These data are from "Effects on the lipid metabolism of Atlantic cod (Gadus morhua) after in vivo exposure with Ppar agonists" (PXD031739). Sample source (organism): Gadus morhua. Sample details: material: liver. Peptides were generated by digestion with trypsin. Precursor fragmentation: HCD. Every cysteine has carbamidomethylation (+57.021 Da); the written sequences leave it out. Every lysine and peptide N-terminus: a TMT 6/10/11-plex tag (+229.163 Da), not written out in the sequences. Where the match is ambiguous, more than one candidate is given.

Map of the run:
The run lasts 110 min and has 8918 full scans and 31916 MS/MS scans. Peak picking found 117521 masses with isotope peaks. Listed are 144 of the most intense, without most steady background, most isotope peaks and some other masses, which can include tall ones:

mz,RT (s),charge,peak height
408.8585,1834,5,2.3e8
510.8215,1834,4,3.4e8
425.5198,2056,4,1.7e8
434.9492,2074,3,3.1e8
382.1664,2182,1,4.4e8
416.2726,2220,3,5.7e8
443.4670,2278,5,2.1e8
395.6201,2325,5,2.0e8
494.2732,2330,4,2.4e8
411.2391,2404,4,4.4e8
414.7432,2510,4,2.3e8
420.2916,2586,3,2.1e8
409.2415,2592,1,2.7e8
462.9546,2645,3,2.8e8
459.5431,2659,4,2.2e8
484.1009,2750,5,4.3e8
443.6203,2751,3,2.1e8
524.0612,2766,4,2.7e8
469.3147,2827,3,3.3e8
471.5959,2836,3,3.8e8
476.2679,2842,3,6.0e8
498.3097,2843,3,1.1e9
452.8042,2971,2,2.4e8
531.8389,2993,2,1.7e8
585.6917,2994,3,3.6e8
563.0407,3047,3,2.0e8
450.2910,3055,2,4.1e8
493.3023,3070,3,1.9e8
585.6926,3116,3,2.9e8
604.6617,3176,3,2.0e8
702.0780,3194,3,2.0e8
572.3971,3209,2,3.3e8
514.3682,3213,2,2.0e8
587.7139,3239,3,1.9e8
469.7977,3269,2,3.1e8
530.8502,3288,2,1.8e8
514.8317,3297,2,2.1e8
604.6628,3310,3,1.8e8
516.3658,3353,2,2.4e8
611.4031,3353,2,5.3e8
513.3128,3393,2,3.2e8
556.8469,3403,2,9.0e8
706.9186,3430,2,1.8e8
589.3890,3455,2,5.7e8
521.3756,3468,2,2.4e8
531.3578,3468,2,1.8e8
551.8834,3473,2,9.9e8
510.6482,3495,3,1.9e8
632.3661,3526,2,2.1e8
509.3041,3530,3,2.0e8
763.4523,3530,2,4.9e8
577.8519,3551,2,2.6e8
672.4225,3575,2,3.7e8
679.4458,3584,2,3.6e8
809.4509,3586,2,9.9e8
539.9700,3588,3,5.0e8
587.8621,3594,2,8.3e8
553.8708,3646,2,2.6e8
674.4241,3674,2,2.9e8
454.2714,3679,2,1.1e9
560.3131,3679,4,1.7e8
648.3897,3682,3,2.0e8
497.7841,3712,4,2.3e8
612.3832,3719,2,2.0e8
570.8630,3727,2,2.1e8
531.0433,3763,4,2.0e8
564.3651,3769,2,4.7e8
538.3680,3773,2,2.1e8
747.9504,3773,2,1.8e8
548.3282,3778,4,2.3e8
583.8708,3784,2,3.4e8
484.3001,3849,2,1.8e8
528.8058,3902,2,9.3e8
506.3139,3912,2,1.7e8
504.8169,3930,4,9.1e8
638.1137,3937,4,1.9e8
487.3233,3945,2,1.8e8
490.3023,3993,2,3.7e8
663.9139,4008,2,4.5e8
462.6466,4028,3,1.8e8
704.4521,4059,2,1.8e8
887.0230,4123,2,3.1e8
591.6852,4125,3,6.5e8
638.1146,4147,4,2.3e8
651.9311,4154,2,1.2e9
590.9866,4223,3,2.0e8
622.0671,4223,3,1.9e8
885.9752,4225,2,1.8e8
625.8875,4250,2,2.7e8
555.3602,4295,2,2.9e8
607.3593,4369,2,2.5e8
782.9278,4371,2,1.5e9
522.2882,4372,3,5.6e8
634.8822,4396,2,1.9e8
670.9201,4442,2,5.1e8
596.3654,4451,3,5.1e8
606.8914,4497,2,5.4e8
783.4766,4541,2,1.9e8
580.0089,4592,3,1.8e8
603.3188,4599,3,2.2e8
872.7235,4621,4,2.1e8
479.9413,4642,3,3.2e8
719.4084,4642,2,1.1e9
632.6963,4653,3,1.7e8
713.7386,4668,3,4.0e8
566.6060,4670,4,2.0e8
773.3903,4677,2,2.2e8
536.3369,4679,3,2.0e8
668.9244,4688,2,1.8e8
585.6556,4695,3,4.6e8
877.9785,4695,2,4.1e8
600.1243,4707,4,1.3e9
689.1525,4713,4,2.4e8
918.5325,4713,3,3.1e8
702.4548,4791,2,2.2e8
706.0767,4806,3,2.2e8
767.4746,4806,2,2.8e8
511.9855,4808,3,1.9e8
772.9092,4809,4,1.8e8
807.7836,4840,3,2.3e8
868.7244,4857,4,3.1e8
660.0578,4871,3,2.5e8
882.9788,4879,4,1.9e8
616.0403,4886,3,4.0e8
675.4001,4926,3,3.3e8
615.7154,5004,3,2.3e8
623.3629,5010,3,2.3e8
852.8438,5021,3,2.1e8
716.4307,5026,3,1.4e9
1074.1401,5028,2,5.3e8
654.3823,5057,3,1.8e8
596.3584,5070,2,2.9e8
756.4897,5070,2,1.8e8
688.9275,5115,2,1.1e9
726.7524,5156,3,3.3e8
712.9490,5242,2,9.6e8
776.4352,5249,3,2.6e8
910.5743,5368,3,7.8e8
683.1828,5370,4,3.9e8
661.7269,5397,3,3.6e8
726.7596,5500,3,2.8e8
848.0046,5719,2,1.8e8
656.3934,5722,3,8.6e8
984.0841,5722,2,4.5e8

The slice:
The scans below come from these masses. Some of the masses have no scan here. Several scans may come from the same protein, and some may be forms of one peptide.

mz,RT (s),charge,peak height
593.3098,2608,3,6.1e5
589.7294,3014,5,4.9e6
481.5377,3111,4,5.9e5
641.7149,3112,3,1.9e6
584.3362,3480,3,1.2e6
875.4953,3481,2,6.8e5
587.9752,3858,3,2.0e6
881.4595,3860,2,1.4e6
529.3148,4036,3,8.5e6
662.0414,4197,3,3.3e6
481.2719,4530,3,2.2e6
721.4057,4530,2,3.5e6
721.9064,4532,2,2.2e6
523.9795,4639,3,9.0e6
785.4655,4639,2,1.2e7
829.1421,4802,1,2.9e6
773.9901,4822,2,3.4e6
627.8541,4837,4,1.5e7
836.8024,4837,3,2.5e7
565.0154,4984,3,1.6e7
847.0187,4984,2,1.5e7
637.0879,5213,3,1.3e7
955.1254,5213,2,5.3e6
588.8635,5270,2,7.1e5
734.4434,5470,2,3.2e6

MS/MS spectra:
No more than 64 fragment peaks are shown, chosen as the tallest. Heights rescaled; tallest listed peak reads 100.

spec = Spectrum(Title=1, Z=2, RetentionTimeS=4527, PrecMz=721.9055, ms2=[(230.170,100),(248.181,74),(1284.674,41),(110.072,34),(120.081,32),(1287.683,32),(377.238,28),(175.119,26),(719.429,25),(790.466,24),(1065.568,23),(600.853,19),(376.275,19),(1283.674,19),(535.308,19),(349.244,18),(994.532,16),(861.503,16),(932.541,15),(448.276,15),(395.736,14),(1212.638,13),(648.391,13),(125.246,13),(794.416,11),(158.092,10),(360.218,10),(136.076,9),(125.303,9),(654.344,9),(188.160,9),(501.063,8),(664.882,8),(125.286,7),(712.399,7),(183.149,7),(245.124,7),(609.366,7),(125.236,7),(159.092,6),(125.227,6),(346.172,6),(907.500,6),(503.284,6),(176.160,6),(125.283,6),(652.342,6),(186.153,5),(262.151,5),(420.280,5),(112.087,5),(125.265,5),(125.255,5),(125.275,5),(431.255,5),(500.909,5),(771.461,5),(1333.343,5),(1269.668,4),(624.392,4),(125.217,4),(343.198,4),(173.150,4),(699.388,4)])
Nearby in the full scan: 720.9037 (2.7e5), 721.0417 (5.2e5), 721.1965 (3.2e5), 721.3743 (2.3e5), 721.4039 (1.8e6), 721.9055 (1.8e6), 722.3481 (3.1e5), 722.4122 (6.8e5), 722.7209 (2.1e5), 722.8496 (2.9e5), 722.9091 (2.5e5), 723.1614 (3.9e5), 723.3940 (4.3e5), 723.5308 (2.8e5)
Ranking:
1. FASLAAAAFTSR as its M+1 isotope (near certain)
From: Phosphoglucomutase 2 (PGM2, A0A8C5D2K1)
Peak identities: 112.087: imm R-17, 120.081: imm F, 158.092: y1-17, 175.119: y1, 230.170: tag ion, 245.124: y2-17, 262.151: y2, 343.198: internal ASLA, 346.172: y3-17, 349.244: a1, 377.238: b1, 420.280: a2, 448.276: b2, 535.308: b3, 648.391: b4, 652.342: y6, 712.399: precursor-18^2, 719.429: b5, 790.466: b6, 794.416: y8, 861.503: b7, 907.500: y9, 932.541: b8, 994.532: y10, 1065.568: y11

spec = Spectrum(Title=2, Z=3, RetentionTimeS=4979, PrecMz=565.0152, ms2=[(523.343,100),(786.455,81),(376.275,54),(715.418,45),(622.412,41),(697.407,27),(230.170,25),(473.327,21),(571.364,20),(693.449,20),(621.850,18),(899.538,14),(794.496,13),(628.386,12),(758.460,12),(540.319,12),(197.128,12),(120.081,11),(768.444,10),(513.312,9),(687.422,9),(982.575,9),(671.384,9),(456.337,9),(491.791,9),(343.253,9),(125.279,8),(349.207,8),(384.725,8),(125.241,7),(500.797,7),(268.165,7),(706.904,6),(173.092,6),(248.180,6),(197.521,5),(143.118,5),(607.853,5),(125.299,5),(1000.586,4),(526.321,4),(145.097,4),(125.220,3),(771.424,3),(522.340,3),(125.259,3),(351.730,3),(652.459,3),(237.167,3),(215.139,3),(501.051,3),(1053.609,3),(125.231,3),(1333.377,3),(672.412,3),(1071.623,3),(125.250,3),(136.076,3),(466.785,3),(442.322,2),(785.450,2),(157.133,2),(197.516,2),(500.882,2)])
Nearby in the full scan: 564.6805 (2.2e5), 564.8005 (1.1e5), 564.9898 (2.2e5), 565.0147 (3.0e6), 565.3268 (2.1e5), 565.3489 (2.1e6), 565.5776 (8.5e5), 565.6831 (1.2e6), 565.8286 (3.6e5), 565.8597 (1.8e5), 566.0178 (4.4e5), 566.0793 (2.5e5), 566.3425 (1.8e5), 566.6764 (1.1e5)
Ranking:
1. LLDGSALTAVFK (near certain)
From: UBX domain protein 1 (ubxn1, A0A8C4ZE88)
Peak identities: 120.081: imm F, 145.097: internal TA-28, 173.092: internal TA, 197.128: internal LT-18, 215.139: internal LT, 230.170: tag ion, 343.253: b1, 376.275: y1, 456.337: b2, 523.343: y2, 571.364: b3, 622.412: y3, 628.386: b4, 687.422: a5, 693.449: y4, 697.407: b5-18, 715.418: b5, 758.460: a6, 768.444: b6-18, 786.455: b6, 794.496: y5, 899.538: b7, 982.575: b8-18, 1000.586: b8, 1053.609: b9-18, 1071.623: b9

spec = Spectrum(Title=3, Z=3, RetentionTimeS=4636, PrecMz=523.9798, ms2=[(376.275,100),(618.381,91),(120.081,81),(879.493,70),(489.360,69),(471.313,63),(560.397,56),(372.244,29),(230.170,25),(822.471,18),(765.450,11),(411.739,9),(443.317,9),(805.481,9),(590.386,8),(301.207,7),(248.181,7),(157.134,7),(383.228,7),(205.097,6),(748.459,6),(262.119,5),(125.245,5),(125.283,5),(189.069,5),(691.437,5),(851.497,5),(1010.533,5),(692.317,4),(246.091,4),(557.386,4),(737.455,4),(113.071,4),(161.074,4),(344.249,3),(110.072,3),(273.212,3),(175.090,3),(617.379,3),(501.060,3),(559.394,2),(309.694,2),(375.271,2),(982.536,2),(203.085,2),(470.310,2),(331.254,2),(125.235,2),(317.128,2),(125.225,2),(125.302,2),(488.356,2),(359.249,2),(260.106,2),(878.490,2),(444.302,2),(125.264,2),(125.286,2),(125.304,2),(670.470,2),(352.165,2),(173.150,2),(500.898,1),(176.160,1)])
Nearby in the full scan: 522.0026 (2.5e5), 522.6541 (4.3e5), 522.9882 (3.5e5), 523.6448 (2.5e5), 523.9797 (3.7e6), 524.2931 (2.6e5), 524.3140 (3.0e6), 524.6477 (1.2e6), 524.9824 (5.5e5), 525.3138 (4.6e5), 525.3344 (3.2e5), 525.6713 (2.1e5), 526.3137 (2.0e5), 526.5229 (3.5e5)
Ranking:
1. AAVFFGGMAIK (near certain)
From: RNA helicase (ddx39a, A0A8C5CSD9)
Peak identities: 120.081: imm F, 161.074: internal GM-28, 175.090: internal MA-28, 189.069: internal GM, 203.085: internal MA, 205.097: internal FG, 230.170: tag ion, 246.091: internal GGM, 260.106: internal GMA, 262.119: internal FGG, 273.212: a1, 301.207: b1, 317.128: internal GGMA, 344.249: a2, 352.165: internal FFG, 359.249: y1-17, 372.244: b2, 376.275: y1, 443.317: a3, 471.313: b3, 489.360: y2, 560.397: y3, 590.386: a4, 618.381: b4, 691.437: y4, 737.455: a5, 748.459: y5, 765.450: b5, 805.481: y6, 822.471: b6, 851.497: a7, 879.493: b7, 982.536: a8, 1010.533: b8

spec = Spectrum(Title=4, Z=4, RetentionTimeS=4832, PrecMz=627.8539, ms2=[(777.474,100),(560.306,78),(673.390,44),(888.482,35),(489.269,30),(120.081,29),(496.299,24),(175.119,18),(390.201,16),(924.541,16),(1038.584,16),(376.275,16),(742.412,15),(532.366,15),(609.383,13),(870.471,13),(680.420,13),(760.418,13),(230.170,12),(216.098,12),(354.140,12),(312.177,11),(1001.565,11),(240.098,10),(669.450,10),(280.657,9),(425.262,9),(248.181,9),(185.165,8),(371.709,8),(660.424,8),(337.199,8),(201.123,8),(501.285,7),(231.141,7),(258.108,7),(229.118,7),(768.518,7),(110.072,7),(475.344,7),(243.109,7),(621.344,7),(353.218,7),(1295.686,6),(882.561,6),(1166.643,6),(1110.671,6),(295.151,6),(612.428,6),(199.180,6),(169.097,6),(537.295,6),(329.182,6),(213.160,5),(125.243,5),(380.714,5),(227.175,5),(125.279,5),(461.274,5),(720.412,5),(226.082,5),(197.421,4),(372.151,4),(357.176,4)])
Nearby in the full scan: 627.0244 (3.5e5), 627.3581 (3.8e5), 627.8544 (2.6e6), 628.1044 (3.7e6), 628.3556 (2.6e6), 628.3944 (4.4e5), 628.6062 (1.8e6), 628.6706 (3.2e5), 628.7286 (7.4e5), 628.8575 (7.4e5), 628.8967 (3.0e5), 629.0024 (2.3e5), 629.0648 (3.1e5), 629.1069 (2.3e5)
Ranking:
1. CVALSQLLVEQNFPAIAIHR (near certain)
From: RNA helicase (ddx39a, A0A8C5CSD9)
Peak identities: 110.072: imm H, 120.081: imm F, 169.097: internal PA, 175.119: y1, 185.165: internal LV-28, 199.180: internal LL-28, 201.123: internal LS, 213.160: internal LV, 216.098: internal SQ, 227.175: internal LL, 229.118: internal VE, 230.170: tag ion, 240.098: internal EQ-18, 243.109: internal QN, 258.108: internal EQ, 295.151: y2-17, 312.177: y2, 329.182: internal LSQ, 353.218: internal PAIA, 354.140: internal EQN-18, 357.176: internal VEQ, 372.151: internal EQN, 390.201: b1, 425.262: y3, 461.274: a2, 489.269: b2, 496.299: y4, 560.306: b3, 609.383: y5, 673.390: b4, 680.420: y6, 742.412: b5-18, 760.418: b5, 777.474: y7, 870.471: b6-18, 888.482: b6, 924.541: y8, 1001.565: b7, 1038.584: y9, 1166.643: y10, 1295.686: y11
Another precursor seems to contribute: LGLVGVNLDLQGVK, charge 3, m/z 628.40; its peaks: 376.275: y1, 475.344: y2, 532.366: y3, 612.428: b4, 660.424: y4, 669.450: b5, 768.518: b6, 882.561: b7, 1110.671: b9

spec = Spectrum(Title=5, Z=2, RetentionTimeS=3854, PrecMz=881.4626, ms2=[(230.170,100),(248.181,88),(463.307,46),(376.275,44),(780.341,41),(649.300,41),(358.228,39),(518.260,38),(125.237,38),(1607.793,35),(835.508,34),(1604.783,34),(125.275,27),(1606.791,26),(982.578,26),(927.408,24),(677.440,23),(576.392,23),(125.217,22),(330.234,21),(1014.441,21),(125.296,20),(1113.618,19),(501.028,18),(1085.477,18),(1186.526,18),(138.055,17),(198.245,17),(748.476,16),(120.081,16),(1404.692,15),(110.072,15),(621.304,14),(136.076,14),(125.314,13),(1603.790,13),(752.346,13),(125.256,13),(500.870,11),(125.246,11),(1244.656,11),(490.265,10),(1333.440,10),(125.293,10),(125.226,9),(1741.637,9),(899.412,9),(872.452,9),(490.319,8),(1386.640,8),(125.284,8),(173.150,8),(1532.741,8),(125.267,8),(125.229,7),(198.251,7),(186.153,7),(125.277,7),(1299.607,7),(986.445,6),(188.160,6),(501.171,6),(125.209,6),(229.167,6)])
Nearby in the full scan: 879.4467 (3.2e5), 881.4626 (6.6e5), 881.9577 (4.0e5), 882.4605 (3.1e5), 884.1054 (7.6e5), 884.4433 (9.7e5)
Ranking:
1. QCMMFSATLSK (near certain)
From: RNA helicase (ddx39a, A0A8C5CSD9)
Peak identities: 120.081: imm F, 230.170: tag ion, 330.234: a1, 358.228: b1, 376.275: y1, 463.307: y2, 490.265: a2, 518.260: b2, 576.392: y3, 621.304: a3, 649.300: b3, 677.440: y4, 748.476: y5, 752.346: a4, 780.341: b4, 835.508: y6, 872.452: precursor-18^2, 899.412: a5, 927.408: b5, 982.578: y7, 986.445: a6, 1014.441: b6, 1085.477: b7, 1113.618: y8, 1186.526: b8, 1244.656: y9, 1299.607: b9, 1386.640: b10, 1404.692: y10

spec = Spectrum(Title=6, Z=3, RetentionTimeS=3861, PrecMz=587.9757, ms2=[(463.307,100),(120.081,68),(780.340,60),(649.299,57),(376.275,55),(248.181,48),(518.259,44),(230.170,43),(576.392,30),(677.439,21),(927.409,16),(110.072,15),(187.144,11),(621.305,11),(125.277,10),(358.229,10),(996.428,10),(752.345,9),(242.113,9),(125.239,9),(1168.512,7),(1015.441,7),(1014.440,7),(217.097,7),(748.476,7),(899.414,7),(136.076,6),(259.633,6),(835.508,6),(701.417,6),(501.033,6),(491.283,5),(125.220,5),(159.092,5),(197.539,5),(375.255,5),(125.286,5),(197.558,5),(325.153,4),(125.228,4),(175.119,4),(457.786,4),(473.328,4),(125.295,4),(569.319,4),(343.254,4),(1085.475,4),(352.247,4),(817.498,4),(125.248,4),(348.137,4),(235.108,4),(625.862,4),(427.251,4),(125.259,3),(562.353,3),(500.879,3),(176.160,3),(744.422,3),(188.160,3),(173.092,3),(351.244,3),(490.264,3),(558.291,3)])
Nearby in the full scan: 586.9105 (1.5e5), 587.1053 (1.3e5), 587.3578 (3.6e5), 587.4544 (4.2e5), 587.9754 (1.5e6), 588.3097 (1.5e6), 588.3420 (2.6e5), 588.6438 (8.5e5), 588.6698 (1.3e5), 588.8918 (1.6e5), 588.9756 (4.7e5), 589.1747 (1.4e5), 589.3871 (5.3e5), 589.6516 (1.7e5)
Same neutral mass as scan 5, at another charge and at about the same time. Shared peaks include that scan's b6, b7, y1, y2, y3, y4, y5 and y6.
Ranking:
1. QCMMFSATLSK (near certain)
From: RNA helicase (ddx39a, A0A8C5CSD9)
Peak identities: 120.081: imm F, 173.092: internal AT, 217.097: internal FS-18, 230.170: tag ion, 235.108: internal FS, 358.229: b1, 376.275: y1, 463.307: y2, 490.264: a2, 518.259: b2, 576.392: y3, 621.305: a3, 649.299: b3, 677.439: y4, 748.476: y5, 752.345: a4, 780.340: b4, 817.498: y6-18, 835.508: y6, 899.414: a5, 927.409: b5, 996.428: b6-18, 1014.440: b6, 1015.441: b6 iso1, 1085.475: b7, 1168.512: b8-18

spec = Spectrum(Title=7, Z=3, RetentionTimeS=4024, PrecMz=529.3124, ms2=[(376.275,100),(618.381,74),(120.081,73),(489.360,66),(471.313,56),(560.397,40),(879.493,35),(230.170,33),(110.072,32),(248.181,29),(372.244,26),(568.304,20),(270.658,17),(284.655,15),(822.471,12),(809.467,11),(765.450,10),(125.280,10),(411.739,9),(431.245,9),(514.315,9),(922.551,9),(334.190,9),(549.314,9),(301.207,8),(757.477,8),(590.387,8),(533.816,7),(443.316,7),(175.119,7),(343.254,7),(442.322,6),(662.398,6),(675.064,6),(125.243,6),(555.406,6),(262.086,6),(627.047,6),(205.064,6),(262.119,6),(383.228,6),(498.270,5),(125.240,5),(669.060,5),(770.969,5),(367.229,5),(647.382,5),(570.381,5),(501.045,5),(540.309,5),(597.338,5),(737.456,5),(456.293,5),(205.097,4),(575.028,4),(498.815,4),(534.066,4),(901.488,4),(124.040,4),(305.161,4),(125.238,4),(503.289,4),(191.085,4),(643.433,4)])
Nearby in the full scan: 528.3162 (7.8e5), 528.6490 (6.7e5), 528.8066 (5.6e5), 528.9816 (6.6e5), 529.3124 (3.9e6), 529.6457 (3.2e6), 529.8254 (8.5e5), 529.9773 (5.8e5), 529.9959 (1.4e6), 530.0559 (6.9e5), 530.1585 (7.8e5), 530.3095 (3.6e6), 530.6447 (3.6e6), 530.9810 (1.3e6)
Against scan 3, the neutral mass is about 16.00 Da heavier. Recurring here: that scan's b3, b4, b5, b6, b7, y1, y2 and y3.
Ranking:
1. AAVFFGGM[+15.9949]AIK (near certain)
From: RNA helicase (ddx39a, A0A8C5CSD9)
Peak identities: 120.081: imm F, 205.064: internal GM[+15.9949], 205.097: internal FG, 230.170: tag ion, 262.086: internal GGM[+15.9949], 262.119: internal FGG, 301.207: b1, 372.244: b2, 376.275: y1, 443.316: a3, 471.313: b3, 489.360: y2, 560.397: y3, 590.387: a4, 618.381: b4, 643.433: y4-64, 737.456: a5, 757.477: y6-64, 765.450: b5, 822.471: b6, 879.493: b7

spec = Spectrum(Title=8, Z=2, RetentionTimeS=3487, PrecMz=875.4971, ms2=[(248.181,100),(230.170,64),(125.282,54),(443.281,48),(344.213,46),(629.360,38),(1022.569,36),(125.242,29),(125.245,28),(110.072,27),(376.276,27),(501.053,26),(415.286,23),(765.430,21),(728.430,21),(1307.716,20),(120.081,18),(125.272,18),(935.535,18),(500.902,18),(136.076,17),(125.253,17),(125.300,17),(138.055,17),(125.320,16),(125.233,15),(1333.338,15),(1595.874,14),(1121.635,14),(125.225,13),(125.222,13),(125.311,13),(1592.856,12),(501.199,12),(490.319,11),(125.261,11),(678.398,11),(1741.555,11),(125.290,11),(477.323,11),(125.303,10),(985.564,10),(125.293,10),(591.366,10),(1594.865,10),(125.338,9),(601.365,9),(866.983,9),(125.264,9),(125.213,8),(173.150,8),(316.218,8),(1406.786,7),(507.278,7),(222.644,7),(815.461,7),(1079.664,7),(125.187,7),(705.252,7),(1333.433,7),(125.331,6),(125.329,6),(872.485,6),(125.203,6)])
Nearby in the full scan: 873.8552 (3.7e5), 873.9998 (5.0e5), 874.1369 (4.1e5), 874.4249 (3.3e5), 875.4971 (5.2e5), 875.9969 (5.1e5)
Ranking:
1. NVWVSGLSSNTK (near certain)
From: SAFB-like, transcription modulator (SLTM, A0A8C4ZM62)
Peak identities: 230.170: tag ion, 316.218: a1, 344.213: b1, 376.276: y1, 415.286: a2, 443.281: b2, 477.323: y2, 591.366: y3, 601.365: a3, 629.360: b3, 678.398: y4, 728.430: b4, 765.430: y5, 815.461: b5, 866.983: precursor-17^2, 872.485: b6, 935.535: y7, 985.564: b7, 1022.569: y8, 1121.635: y9, 1307.716: y10, 1406.786: y11

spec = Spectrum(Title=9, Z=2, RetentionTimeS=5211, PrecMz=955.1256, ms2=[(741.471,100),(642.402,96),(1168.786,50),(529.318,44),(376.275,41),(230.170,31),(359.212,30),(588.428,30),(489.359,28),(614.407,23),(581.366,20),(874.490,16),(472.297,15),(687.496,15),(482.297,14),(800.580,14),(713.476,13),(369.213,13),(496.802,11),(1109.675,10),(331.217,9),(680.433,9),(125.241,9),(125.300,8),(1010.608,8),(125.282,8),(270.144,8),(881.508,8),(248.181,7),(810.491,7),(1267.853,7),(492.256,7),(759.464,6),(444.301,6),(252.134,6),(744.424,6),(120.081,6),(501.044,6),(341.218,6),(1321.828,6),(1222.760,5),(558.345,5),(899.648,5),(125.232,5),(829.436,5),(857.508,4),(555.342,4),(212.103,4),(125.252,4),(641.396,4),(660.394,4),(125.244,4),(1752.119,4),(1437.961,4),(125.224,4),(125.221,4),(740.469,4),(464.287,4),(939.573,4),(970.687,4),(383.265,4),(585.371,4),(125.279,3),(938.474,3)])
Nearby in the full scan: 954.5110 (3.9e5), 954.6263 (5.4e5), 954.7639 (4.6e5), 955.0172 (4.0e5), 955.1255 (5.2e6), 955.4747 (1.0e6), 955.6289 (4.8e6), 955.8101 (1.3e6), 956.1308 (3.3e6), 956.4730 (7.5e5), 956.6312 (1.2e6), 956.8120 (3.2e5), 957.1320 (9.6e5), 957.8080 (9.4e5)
Ranking:
1. ELGLVPTAVLVVIK (near certain)
From: UBX domain protein 1 (ubxn1, A0A8C4ZE88)
Peak identities: 230.170: tag ion, 252.134: internal PTA-18, 270.144: internal PTA, 331.217: a1, 359.212: b1, 369.213: internal VPTA, 376.275: y1, 383.265: internal LGLV, 444.301: a2, 472.297: b2, 482.297: internal PTAVL, 489.359: y2, 529.318: b3, 581.366: internal PTAVLV, 588.428: y3, 614.407: a4, 642.402: b4, 687.496: y4, 713.476: a5, 741.471: b5, 800.580: y5, 899.648: y6, 939.573: b7, 970.687: y7, 1010.608: b8, 1109.675: b9, 1168.786: y9, 1222.760: b10, 1267.853: y10, 1321.828: b11, 1437.961: y12

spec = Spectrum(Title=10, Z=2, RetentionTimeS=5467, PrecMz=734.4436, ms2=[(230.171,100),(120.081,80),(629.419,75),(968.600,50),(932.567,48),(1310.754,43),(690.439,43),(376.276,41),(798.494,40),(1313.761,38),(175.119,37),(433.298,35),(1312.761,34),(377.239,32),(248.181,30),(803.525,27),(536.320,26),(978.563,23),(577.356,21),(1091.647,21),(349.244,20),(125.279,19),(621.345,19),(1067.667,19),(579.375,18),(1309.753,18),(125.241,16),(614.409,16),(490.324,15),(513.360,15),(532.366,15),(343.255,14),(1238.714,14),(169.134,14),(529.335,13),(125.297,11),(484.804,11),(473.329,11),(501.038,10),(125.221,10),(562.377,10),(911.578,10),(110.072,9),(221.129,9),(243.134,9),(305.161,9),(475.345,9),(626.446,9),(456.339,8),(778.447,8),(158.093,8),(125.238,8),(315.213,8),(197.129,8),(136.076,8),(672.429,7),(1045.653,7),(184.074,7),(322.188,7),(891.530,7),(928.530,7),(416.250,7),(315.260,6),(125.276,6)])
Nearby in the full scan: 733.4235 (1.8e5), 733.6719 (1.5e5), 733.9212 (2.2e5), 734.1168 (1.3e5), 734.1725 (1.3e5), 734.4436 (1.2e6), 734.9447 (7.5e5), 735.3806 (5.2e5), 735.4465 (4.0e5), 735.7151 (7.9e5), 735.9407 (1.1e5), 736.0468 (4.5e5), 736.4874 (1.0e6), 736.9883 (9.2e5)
Ranking:
1. FLSLLEITFR (near certain)
From: ATP-binding cassette sub-family E member 1 (ABCE1, A0A8C4Z0A8)
Peak identities: 120.081: imm F, 158.093: y1-17, 175.119: y1, 230.171: tag ion, 305.161: y2-17, 322.188: y2, 349.244: a1, 377.239: b1, 490.324: b2, 536.320: y4, 577.356: b3, 672.429: b4-18, 690.439: b4, 778.447: y6, 803.525: b5, 891.530: y7, 932.567: b6, 978.563: y8, 1045.653: b7, 1091.647: y9

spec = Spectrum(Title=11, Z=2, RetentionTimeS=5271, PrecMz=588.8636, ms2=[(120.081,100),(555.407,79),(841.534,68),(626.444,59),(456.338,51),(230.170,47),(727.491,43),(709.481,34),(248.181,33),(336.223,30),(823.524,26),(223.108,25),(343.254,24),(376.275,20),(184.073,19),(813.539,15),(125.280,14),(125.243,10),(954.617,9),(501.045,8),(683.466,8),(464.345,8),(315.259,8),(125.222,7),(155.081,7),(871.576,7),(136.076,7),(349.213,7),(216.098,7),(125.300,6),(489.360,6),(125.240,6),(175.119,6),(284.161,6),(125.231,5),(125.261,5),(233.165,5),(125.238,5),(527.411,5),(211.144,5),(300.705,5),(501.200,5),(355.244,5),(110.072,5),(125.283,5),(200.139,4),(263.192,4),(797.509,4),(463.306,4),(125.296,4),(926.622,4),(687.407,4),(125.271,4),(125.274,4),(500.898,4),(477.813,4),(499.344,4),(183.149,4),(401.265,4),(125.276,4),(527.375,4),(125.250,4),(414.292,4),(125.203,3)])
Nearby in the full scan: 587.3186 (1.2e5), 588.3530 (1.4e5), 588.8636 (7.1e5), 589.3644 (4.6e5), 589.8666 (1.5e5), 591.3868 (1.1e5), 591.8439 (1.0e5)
Ranking:
1. ILVATNLFG (near certain)
From: RNA helicase (ddx39a, A0A8C5CSD9)
Peak identities: 120.081: imm F, 216.098: internal TN, 223.108: y2, 230.170: tag ion, 315.259: a1, 343.254: b1, 456.338: b2, 527.411: a3, 555.407: b3, 626.444: b4, 709.481: b5-18, 727.491: b5, 813.539: a6, 823.524: b6-18, 841.534: b6, 926.622: a7, 954.617: b7

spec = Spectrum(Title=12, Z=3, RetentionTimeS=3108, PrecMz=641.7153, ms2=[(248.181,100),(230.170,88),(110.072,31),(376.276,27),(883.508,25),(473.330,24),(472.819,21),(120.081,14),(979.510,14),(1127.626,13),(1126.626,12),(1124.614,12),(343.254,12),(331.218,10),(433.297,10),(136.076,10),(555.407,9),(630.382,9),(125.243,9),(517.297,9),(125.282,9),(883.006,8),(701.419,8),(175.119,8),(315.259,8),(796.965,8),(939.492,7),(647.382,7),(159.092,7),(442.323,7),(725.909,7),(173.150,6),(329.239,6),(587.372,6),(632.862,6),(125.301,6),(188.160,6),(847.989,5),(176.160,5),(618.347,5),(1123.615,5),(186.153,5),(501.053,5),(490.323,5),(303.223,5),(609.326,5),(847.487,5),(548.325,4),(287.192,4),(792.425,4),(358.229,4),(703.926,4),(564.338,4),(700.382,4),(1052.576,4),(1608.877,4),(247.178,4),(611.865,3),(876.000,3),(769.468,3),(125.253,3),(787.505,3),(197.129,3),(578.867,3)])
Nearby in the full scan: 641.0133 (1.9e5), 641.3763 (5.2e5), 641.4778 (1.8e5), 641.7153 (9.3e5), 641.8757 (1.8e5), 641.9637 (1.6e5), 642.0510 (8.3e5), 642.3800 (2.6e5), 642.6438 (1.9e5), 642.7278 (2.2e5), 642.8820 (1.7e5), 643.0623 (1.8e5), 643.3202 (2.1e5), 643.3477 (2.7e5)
Ranking:
1. TWLAYDKNPK (near certain)
From: Phosphoglucomutase 2 (PGM2, A0A8C5D2K1)
Peak identities: 136.076: imm Y, 159.092: imm W, 230.170: tag ion, 303.223: a1, 331.218: b1, 376.276: y1, 472.819: y4^2, 473.330: y2, 517.297: b2, 587.372: y3, 611.865: y6^2, 630.382: b3, 647.382: y7^2, 701.419: b4, 703.926: y8^2, 725.909: b8^2, 796.965: y9^2, 979.510: b6

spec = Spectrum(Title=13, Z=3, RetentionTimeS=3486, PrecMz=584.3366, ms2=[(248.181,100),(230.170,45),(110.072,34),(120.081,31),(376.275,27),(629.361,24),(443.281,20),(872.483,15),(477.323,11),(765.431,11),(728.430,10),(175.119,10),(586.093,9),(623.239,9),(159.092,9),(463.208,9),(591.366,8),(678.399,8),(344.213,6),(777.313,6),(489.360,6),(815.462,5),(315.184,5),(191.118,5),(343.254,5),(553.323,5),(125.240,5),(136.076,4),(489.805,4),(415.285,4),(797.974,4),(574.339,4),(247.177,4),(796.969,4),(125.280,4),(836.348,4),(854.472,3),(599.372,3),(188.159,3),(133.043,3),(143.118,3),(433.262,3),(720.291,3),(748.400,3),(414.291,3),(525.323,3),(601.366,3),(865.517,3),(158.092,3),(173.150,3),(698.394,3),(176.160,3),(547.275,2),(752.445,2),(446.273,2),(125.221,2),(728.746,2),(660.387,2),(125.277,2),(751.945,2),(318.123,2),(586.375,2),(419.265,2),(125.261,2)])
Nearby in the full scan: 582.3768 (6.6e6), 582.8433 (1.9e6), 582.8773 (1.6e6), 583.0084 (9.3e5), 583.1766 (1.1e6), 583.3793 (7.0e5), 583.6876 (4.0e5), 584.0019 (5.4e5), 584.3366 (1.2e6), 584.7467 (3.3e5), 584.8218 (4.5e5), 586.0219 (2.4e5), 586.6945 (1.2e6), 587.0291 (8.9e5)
Ranking:
1. NVWVSGLSSNTK as its M+1 isotope (near certain)
From: SAFB-like, transcription modulator (SLTM, A0A8C4ZM62)
Peak identities: 159.092: imm W, 230.170: tag ion, 344.213: b1, 376.275: y1, 415.285: a2, 443.281: b2, 477.323: y2, 574.339: y3-17, 591.366: y3, 601.366: a3, 629.361: b3, 660.387: y4-18, 678.399: y4, 728.430: b4, 748.400: y5-17, 765.431: y5, 815.462: b5, 854.472: b6-18, 872.483: b6

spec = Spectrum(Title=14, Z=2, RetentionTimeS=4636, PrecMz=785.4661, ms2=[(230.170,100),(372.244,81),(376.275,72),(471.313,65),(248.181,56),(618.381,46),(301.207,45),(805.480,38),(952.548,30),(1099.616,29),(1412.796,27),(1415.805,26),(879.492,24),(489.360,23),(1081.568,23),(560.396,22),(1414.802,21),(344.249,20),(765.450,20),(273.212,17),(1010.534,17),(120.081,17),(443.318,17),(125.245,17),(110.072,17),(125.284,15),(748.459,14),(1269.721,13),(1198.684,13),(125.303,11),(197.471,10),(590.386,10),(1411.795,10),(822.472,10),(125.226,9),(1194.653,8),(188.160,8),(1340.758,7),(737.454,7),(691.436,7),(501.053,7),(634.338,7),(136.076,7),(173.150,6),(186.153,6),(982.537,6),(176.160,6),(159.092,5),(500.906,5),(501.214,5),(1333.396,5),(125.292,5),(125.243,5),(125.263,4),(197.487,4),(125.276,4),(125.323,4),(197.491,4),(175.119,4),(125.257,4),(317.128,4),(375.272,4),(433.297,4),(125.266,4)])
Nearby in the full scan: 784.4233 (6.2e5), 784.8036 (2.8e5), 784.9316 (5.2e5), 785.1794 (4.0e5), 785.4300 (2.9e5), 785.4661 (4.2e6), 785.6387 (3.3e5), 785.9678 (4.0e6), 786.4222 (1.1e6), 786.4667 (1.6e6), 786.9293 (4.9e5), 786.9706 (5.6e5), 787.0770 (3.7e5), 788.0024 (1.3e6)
Same neutral mass as scan 3, in a different charge state and at about the same time. Shared peaks include scan 3's b7, b8, y1, y2, y3, y4, y5 and y6.
Ranking:
1. AAVFFGGMAIK (near certain)
From: RNA helicase (ddx39a, A0A8C5CSD9)
Peak identities: 120.081: imm F, 230.170: tag ion, 273.212: a1, 301.207: b1, 317.128: internal GGMA, 344.249: a2, 372.244: b2, 376.275: y1, 443.318: a3, 471.313: b3, 489.360: y2, 560.396: y3, 590.386: a4, 618.381: b4, 691.436: y4, 737.454: a5, 748.459: y5, 765.450: b5, 805.480: y6, 822.472: b6, 879.492: b7, 952.548: y7, 982.537: a8, 1010.534: b8, 1081.568: b9, 1099.616: y8, 1194.653: b10, 1198.684: y9, 1269.721: y10

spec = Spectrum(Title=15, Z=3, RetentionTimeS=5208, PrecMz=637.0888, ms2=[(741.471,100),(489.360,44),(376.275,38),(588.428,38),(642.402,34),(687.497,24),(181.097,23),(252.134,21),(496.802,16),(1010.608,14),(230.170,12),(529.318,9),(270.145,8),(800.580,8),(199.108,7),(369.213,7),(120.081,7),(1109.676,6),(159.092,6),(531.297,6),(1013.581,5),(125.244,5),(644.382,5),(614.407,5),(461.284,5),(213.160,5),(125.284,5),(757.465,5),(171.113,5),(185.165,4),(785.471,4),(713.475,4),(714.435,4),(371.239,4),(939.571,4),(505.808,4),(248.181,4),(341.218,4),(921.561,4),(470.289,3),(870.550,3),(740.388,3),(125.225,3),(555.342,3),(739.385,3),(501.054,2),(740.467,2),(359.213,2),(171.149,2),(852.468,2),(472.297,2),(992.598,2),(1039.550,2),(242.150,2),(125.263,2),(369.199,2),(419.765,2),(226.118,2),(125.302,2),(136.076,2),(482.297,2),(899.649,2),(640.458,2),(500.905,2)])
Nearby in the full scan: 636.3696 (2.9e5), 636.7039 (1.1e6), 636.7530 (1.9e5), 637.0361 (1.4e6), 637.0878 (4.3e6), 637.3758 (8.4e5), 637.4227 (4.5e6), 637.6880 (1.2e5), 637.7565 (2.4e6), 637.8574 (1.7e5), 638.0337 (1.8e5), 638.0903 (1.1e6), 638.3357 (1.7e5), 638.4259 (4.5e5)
Same neutral mass as scan 9, at another charge and at about the same time. Recurring here: that scan's b8, b9, y1, y2, y3, y4, y5 and y6.
Ranking:
1. ELGLVPTAVLVVIK (near certain)
From: UBX domain protein 1 (ubxn1, A0A8C4ZE88)
Peak identities: 171.113: internal LG, 181.097: internal PT-18, 185.165: internal LV-28, 199.108: internal PT, 213.160: internal LV, 230.170: tag ion, 252.134: internal PTA-18, 270.145: internal PTA, 359.213: b1, 369.213: internal VPTA, 376.275: y1, 472.297: b2, 482.297: internal PTAVL, 489.360: y2, 529.318: b3, 588.428: y3, 614.407: a4, 642.402: b4, 687.497: y4, 713.475: a5, 741.471: b5, 800.580: y5, 899.649: y6, 921.561: b7-18, 939.571: b7, 992.598: b8-18, 1010.608: b8, 1109.676: b9

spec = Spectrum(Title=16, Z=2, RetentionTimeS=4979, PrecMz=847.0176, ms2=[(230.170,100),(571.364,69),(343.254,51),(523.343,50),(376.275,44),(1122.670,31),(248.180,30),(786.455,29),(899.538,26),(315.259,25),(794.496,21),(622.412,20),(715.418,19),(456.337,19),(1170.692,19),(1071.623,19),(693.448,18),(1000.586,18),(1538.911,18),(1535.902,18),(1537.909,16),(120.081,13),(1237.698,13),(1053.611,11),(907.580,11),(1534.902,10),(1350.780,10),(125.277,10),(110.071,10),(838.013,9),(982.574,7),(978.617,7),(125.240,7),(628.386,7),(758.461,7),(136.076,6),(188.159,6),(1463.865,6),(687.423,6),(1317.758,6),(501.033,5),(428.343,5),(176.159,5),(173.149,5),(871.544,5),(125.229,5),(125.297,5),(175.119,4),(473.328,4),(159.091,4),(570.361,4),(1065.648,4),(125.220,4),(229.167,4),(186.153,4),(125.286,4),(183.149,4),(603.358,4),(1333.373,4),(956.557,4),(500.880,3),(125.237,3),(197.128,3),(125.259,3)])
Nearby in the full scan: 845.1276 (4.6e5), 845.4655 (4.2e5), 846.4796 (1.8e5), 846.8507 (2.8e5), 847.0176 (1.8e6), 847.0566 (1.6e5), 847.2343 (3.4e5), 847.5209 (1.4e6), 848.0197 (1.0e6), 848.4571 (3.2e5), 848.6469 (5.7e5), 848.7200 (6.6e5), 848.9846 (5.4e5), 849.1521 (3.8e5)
Same neutral mass as scan 2, at another charge and at about the same time. Shared peaks include that scan's b7, b8, b9, y1, y2, y3, y4 and y5.
Ranking:
1. LLDGSALTAVFK (near certain)
From: UBX domain protein 1 (ubxn1, A0A8C4ZE88)
Peak identities: 120.081: imm F, 230.170: tag ion, 315.259: a1, 343.254: b1, 376.275: y1, 428.343: a2, 456.337: b2, 523.343: y2, 571.364: b3, 622.412: y3, 628.386: b4, 687.423: a5, 693.448: y4, 715.418: b5, 758.461: a6, 786.455: b6, 794.496: y5, 838.013: precursor-18^2, 871.544: a7, 899.538: b7, 907.580: y6, 978.617: y7, 982.574: b8-18, 1000.586: b8, 1053.611: b9-18, 1065.648: y8, 1071.623: b9, 1122.670: y9, 1170.692: b10, 1237.698: y10, 1317.758: b11, 1350.780: y11

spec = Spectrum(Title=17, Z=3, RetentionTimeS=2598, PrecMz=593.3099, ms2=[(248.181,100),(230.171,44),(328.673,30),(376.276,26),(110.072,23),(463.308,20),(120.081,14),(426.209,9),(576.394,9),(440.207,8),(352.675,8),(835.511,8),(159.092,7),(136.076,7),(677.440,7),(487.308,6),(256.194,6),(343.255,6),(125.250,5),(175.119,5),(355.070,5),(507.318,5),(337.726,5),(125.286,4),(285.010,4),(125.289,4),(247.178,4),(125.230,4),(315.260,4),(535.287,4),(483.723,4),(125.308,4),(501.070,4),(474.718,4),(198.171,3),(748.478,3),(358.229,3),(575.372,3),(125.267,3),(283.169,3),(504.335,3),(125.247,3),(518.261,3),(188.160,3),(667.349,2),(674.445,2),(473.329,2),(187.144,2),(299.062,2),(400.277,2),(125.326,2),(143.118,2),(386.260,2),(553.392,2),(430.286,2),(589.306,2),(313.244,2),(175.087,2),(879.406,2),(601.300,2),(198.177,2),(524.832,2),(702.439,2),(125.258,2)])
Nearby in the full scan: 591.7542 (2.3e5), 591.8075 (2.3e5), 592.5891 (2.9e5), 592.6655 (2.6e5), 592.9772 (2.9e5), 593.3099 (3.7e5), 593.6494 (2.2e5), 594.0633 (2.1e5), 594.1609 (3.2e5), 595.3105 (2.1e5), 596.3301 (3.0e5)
Relative to scan 5, this peptide measures about 16.00 Da heavier. Recurring here: scan 5's b1, b2, y1, y2, y3, y4, y5 and y6.
Ranking:
1. QCM[+15.9949]MFSATLSK (toss-up)
2. QCMM[+15.9949]FSATLSK (long shot)
From: RNA helicase (ddx39a, A0A8C5CSD9)
Peak identities, assuming the first: 120.081: imm F, 230.171: tag ion, 358.229: b1, 376.276: y1, 463.308: y2, 518.261: b2, 576.394: y3, 601.300: b3-64, 677.440: y4, 748.478: y5, 835.511: y6, 879.406: b5-64

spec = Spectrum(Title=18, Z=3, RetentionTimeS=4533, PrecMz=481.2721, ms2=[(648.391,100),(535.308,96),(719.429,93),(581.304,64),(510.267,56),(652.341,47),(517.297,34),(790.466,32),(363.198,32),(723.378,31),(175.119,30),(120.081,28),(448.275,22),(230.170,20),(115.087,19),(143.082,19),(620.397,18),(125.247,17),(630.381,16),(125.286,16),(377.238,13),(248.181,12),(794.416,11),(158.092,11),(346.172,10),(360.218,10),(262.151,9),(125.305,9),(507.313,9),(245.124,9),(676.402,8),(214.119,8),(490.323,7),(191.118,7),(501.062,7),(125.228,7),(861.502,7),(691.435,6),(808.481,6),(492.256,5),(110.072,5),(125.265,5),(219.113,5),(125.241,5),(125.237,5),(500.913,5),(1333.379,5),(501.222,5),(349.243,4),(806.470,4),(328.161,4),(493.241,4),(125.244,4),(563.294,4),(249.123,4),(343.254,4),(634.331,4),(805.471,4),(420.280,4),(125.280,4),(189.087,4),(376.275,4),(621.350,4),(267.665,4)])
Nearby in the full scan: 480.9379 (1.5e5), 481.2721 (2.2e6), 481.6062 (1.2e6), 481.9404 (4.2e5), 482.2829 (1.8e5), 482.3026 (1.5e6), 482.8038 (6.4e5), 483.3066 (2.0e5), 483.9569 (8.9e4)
Ranking:
1. FASLAAAAFTSR (near certain)
From: Phosphoglucomutase 2 (PGM2, A0A8C5D2K1)
Peak identities: 115.087: internal AA-28, 120.081: imm F, 143.082: internal AA, 158.092: y1-17, 175.119: y1, 189.087: internal TS, 191.118: internal AF-28, 214.119: internal AAA, 219.113: internal AF, 230.170: tag ion, 245.124: y2-17, 249.123: internal FT, 262.151: y2, 346.172: y3-17, 349.243: a1, 363.198: y3, 377.238: b1, 420.280: a2, 448.275: b2, 492.256: y4-18, 493.241: y4-17, 507.313: a3, 510.267: y4, 517.297: b3-18, 535.308: b3, 563.294: y5-18, 581.304: y5, 620.397: a4, 630.381: b4-18, 634.331: y6-18, 648.391: b4, 652.341: y6, 691.435: a5, 719.429: b5, 723.378: y7, 790.466: b6, 794.416: y8, 861.502: b7

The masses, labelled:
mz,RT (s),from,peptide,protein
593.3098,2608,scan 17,QCM[+15.9949]MFSATLSK (site uncertain),ddx39a
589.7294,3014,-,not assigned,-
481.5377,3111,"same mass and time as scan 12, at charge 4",TWLAYDKNPK,PGM2
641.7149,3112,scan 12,TWLAYDKNPK,PGM2
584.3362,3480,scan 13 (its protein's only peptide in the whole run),NVWVSGLSSNTK as its M+1 isotope,SLTM (rests on one peptide)
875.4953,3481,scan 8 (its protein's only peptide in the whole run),NVWVSGLSSNTK,SLTM (rests on one peptide)
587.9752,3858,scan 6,QCMMFSATLSK,ddx39a
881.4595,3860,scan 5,QCMMFSATLSK,ddx39a
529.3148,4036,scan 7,AAVFFGGM[+15.9949]AIK,ddx39a
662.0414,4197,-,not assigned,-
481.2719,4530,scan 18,FASLAAAAFTSR,PGM2
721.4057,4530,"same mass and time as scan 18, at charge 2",FASLAAAAFTSR,PGM2
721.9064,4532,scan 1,FASLAAAAFTSR as its M+1 isotope,PGM2
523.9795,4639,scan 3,AAVFFGGMAIK,ddx39a
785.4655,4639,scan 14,AAVFFGGMAIK,ddx39a
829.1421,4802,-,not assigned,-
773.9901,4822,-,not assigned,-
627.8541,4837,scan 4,CVALSQLLVEQNFPAIAIHR,ddx39a
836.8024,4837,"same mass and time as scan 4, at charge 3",CVALSQLLVEQNFPAIAIHR,ddx39a
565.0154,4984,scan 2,LLDGSALTAVFK,ubxn1
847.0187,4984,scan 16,LLDGSALTAVFK,ubxn1
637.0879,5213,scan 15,ELGLVPTAVLVVIK,ubxn1
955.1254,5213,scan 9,ELGLVPTAVLVVIK,ubxn1
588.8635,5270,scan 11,ILVATNLFG,ddx39a
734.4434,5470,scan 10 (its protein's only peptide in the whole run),FLSLLEITFR,ABCE1 (rests on one peptide)

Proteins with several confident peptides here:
- Scans 1, 12 and 18: 2 peptides of Phosphoglucomutase 2 (PGM2, A0A8C5D2K1). These scans cover residues 19-28 and 118-129 of its 611 residues.
- Scans 2, 9, 15 and 16: 2 peptides of UBX domain protein 1 (ubxn1, A0A8C4ZE88). These scans cover residues 237-248 and 294-307 of its 308 residues.
- Scans 3, 4, 5, 6, 7, 11, 14 and 17: 4 peptides of RNA helicase (ddx39a, A0A8C5CSD9). These scans cover residues 166-176, 244-254, 321-340 and 361-369 of its 449 residues.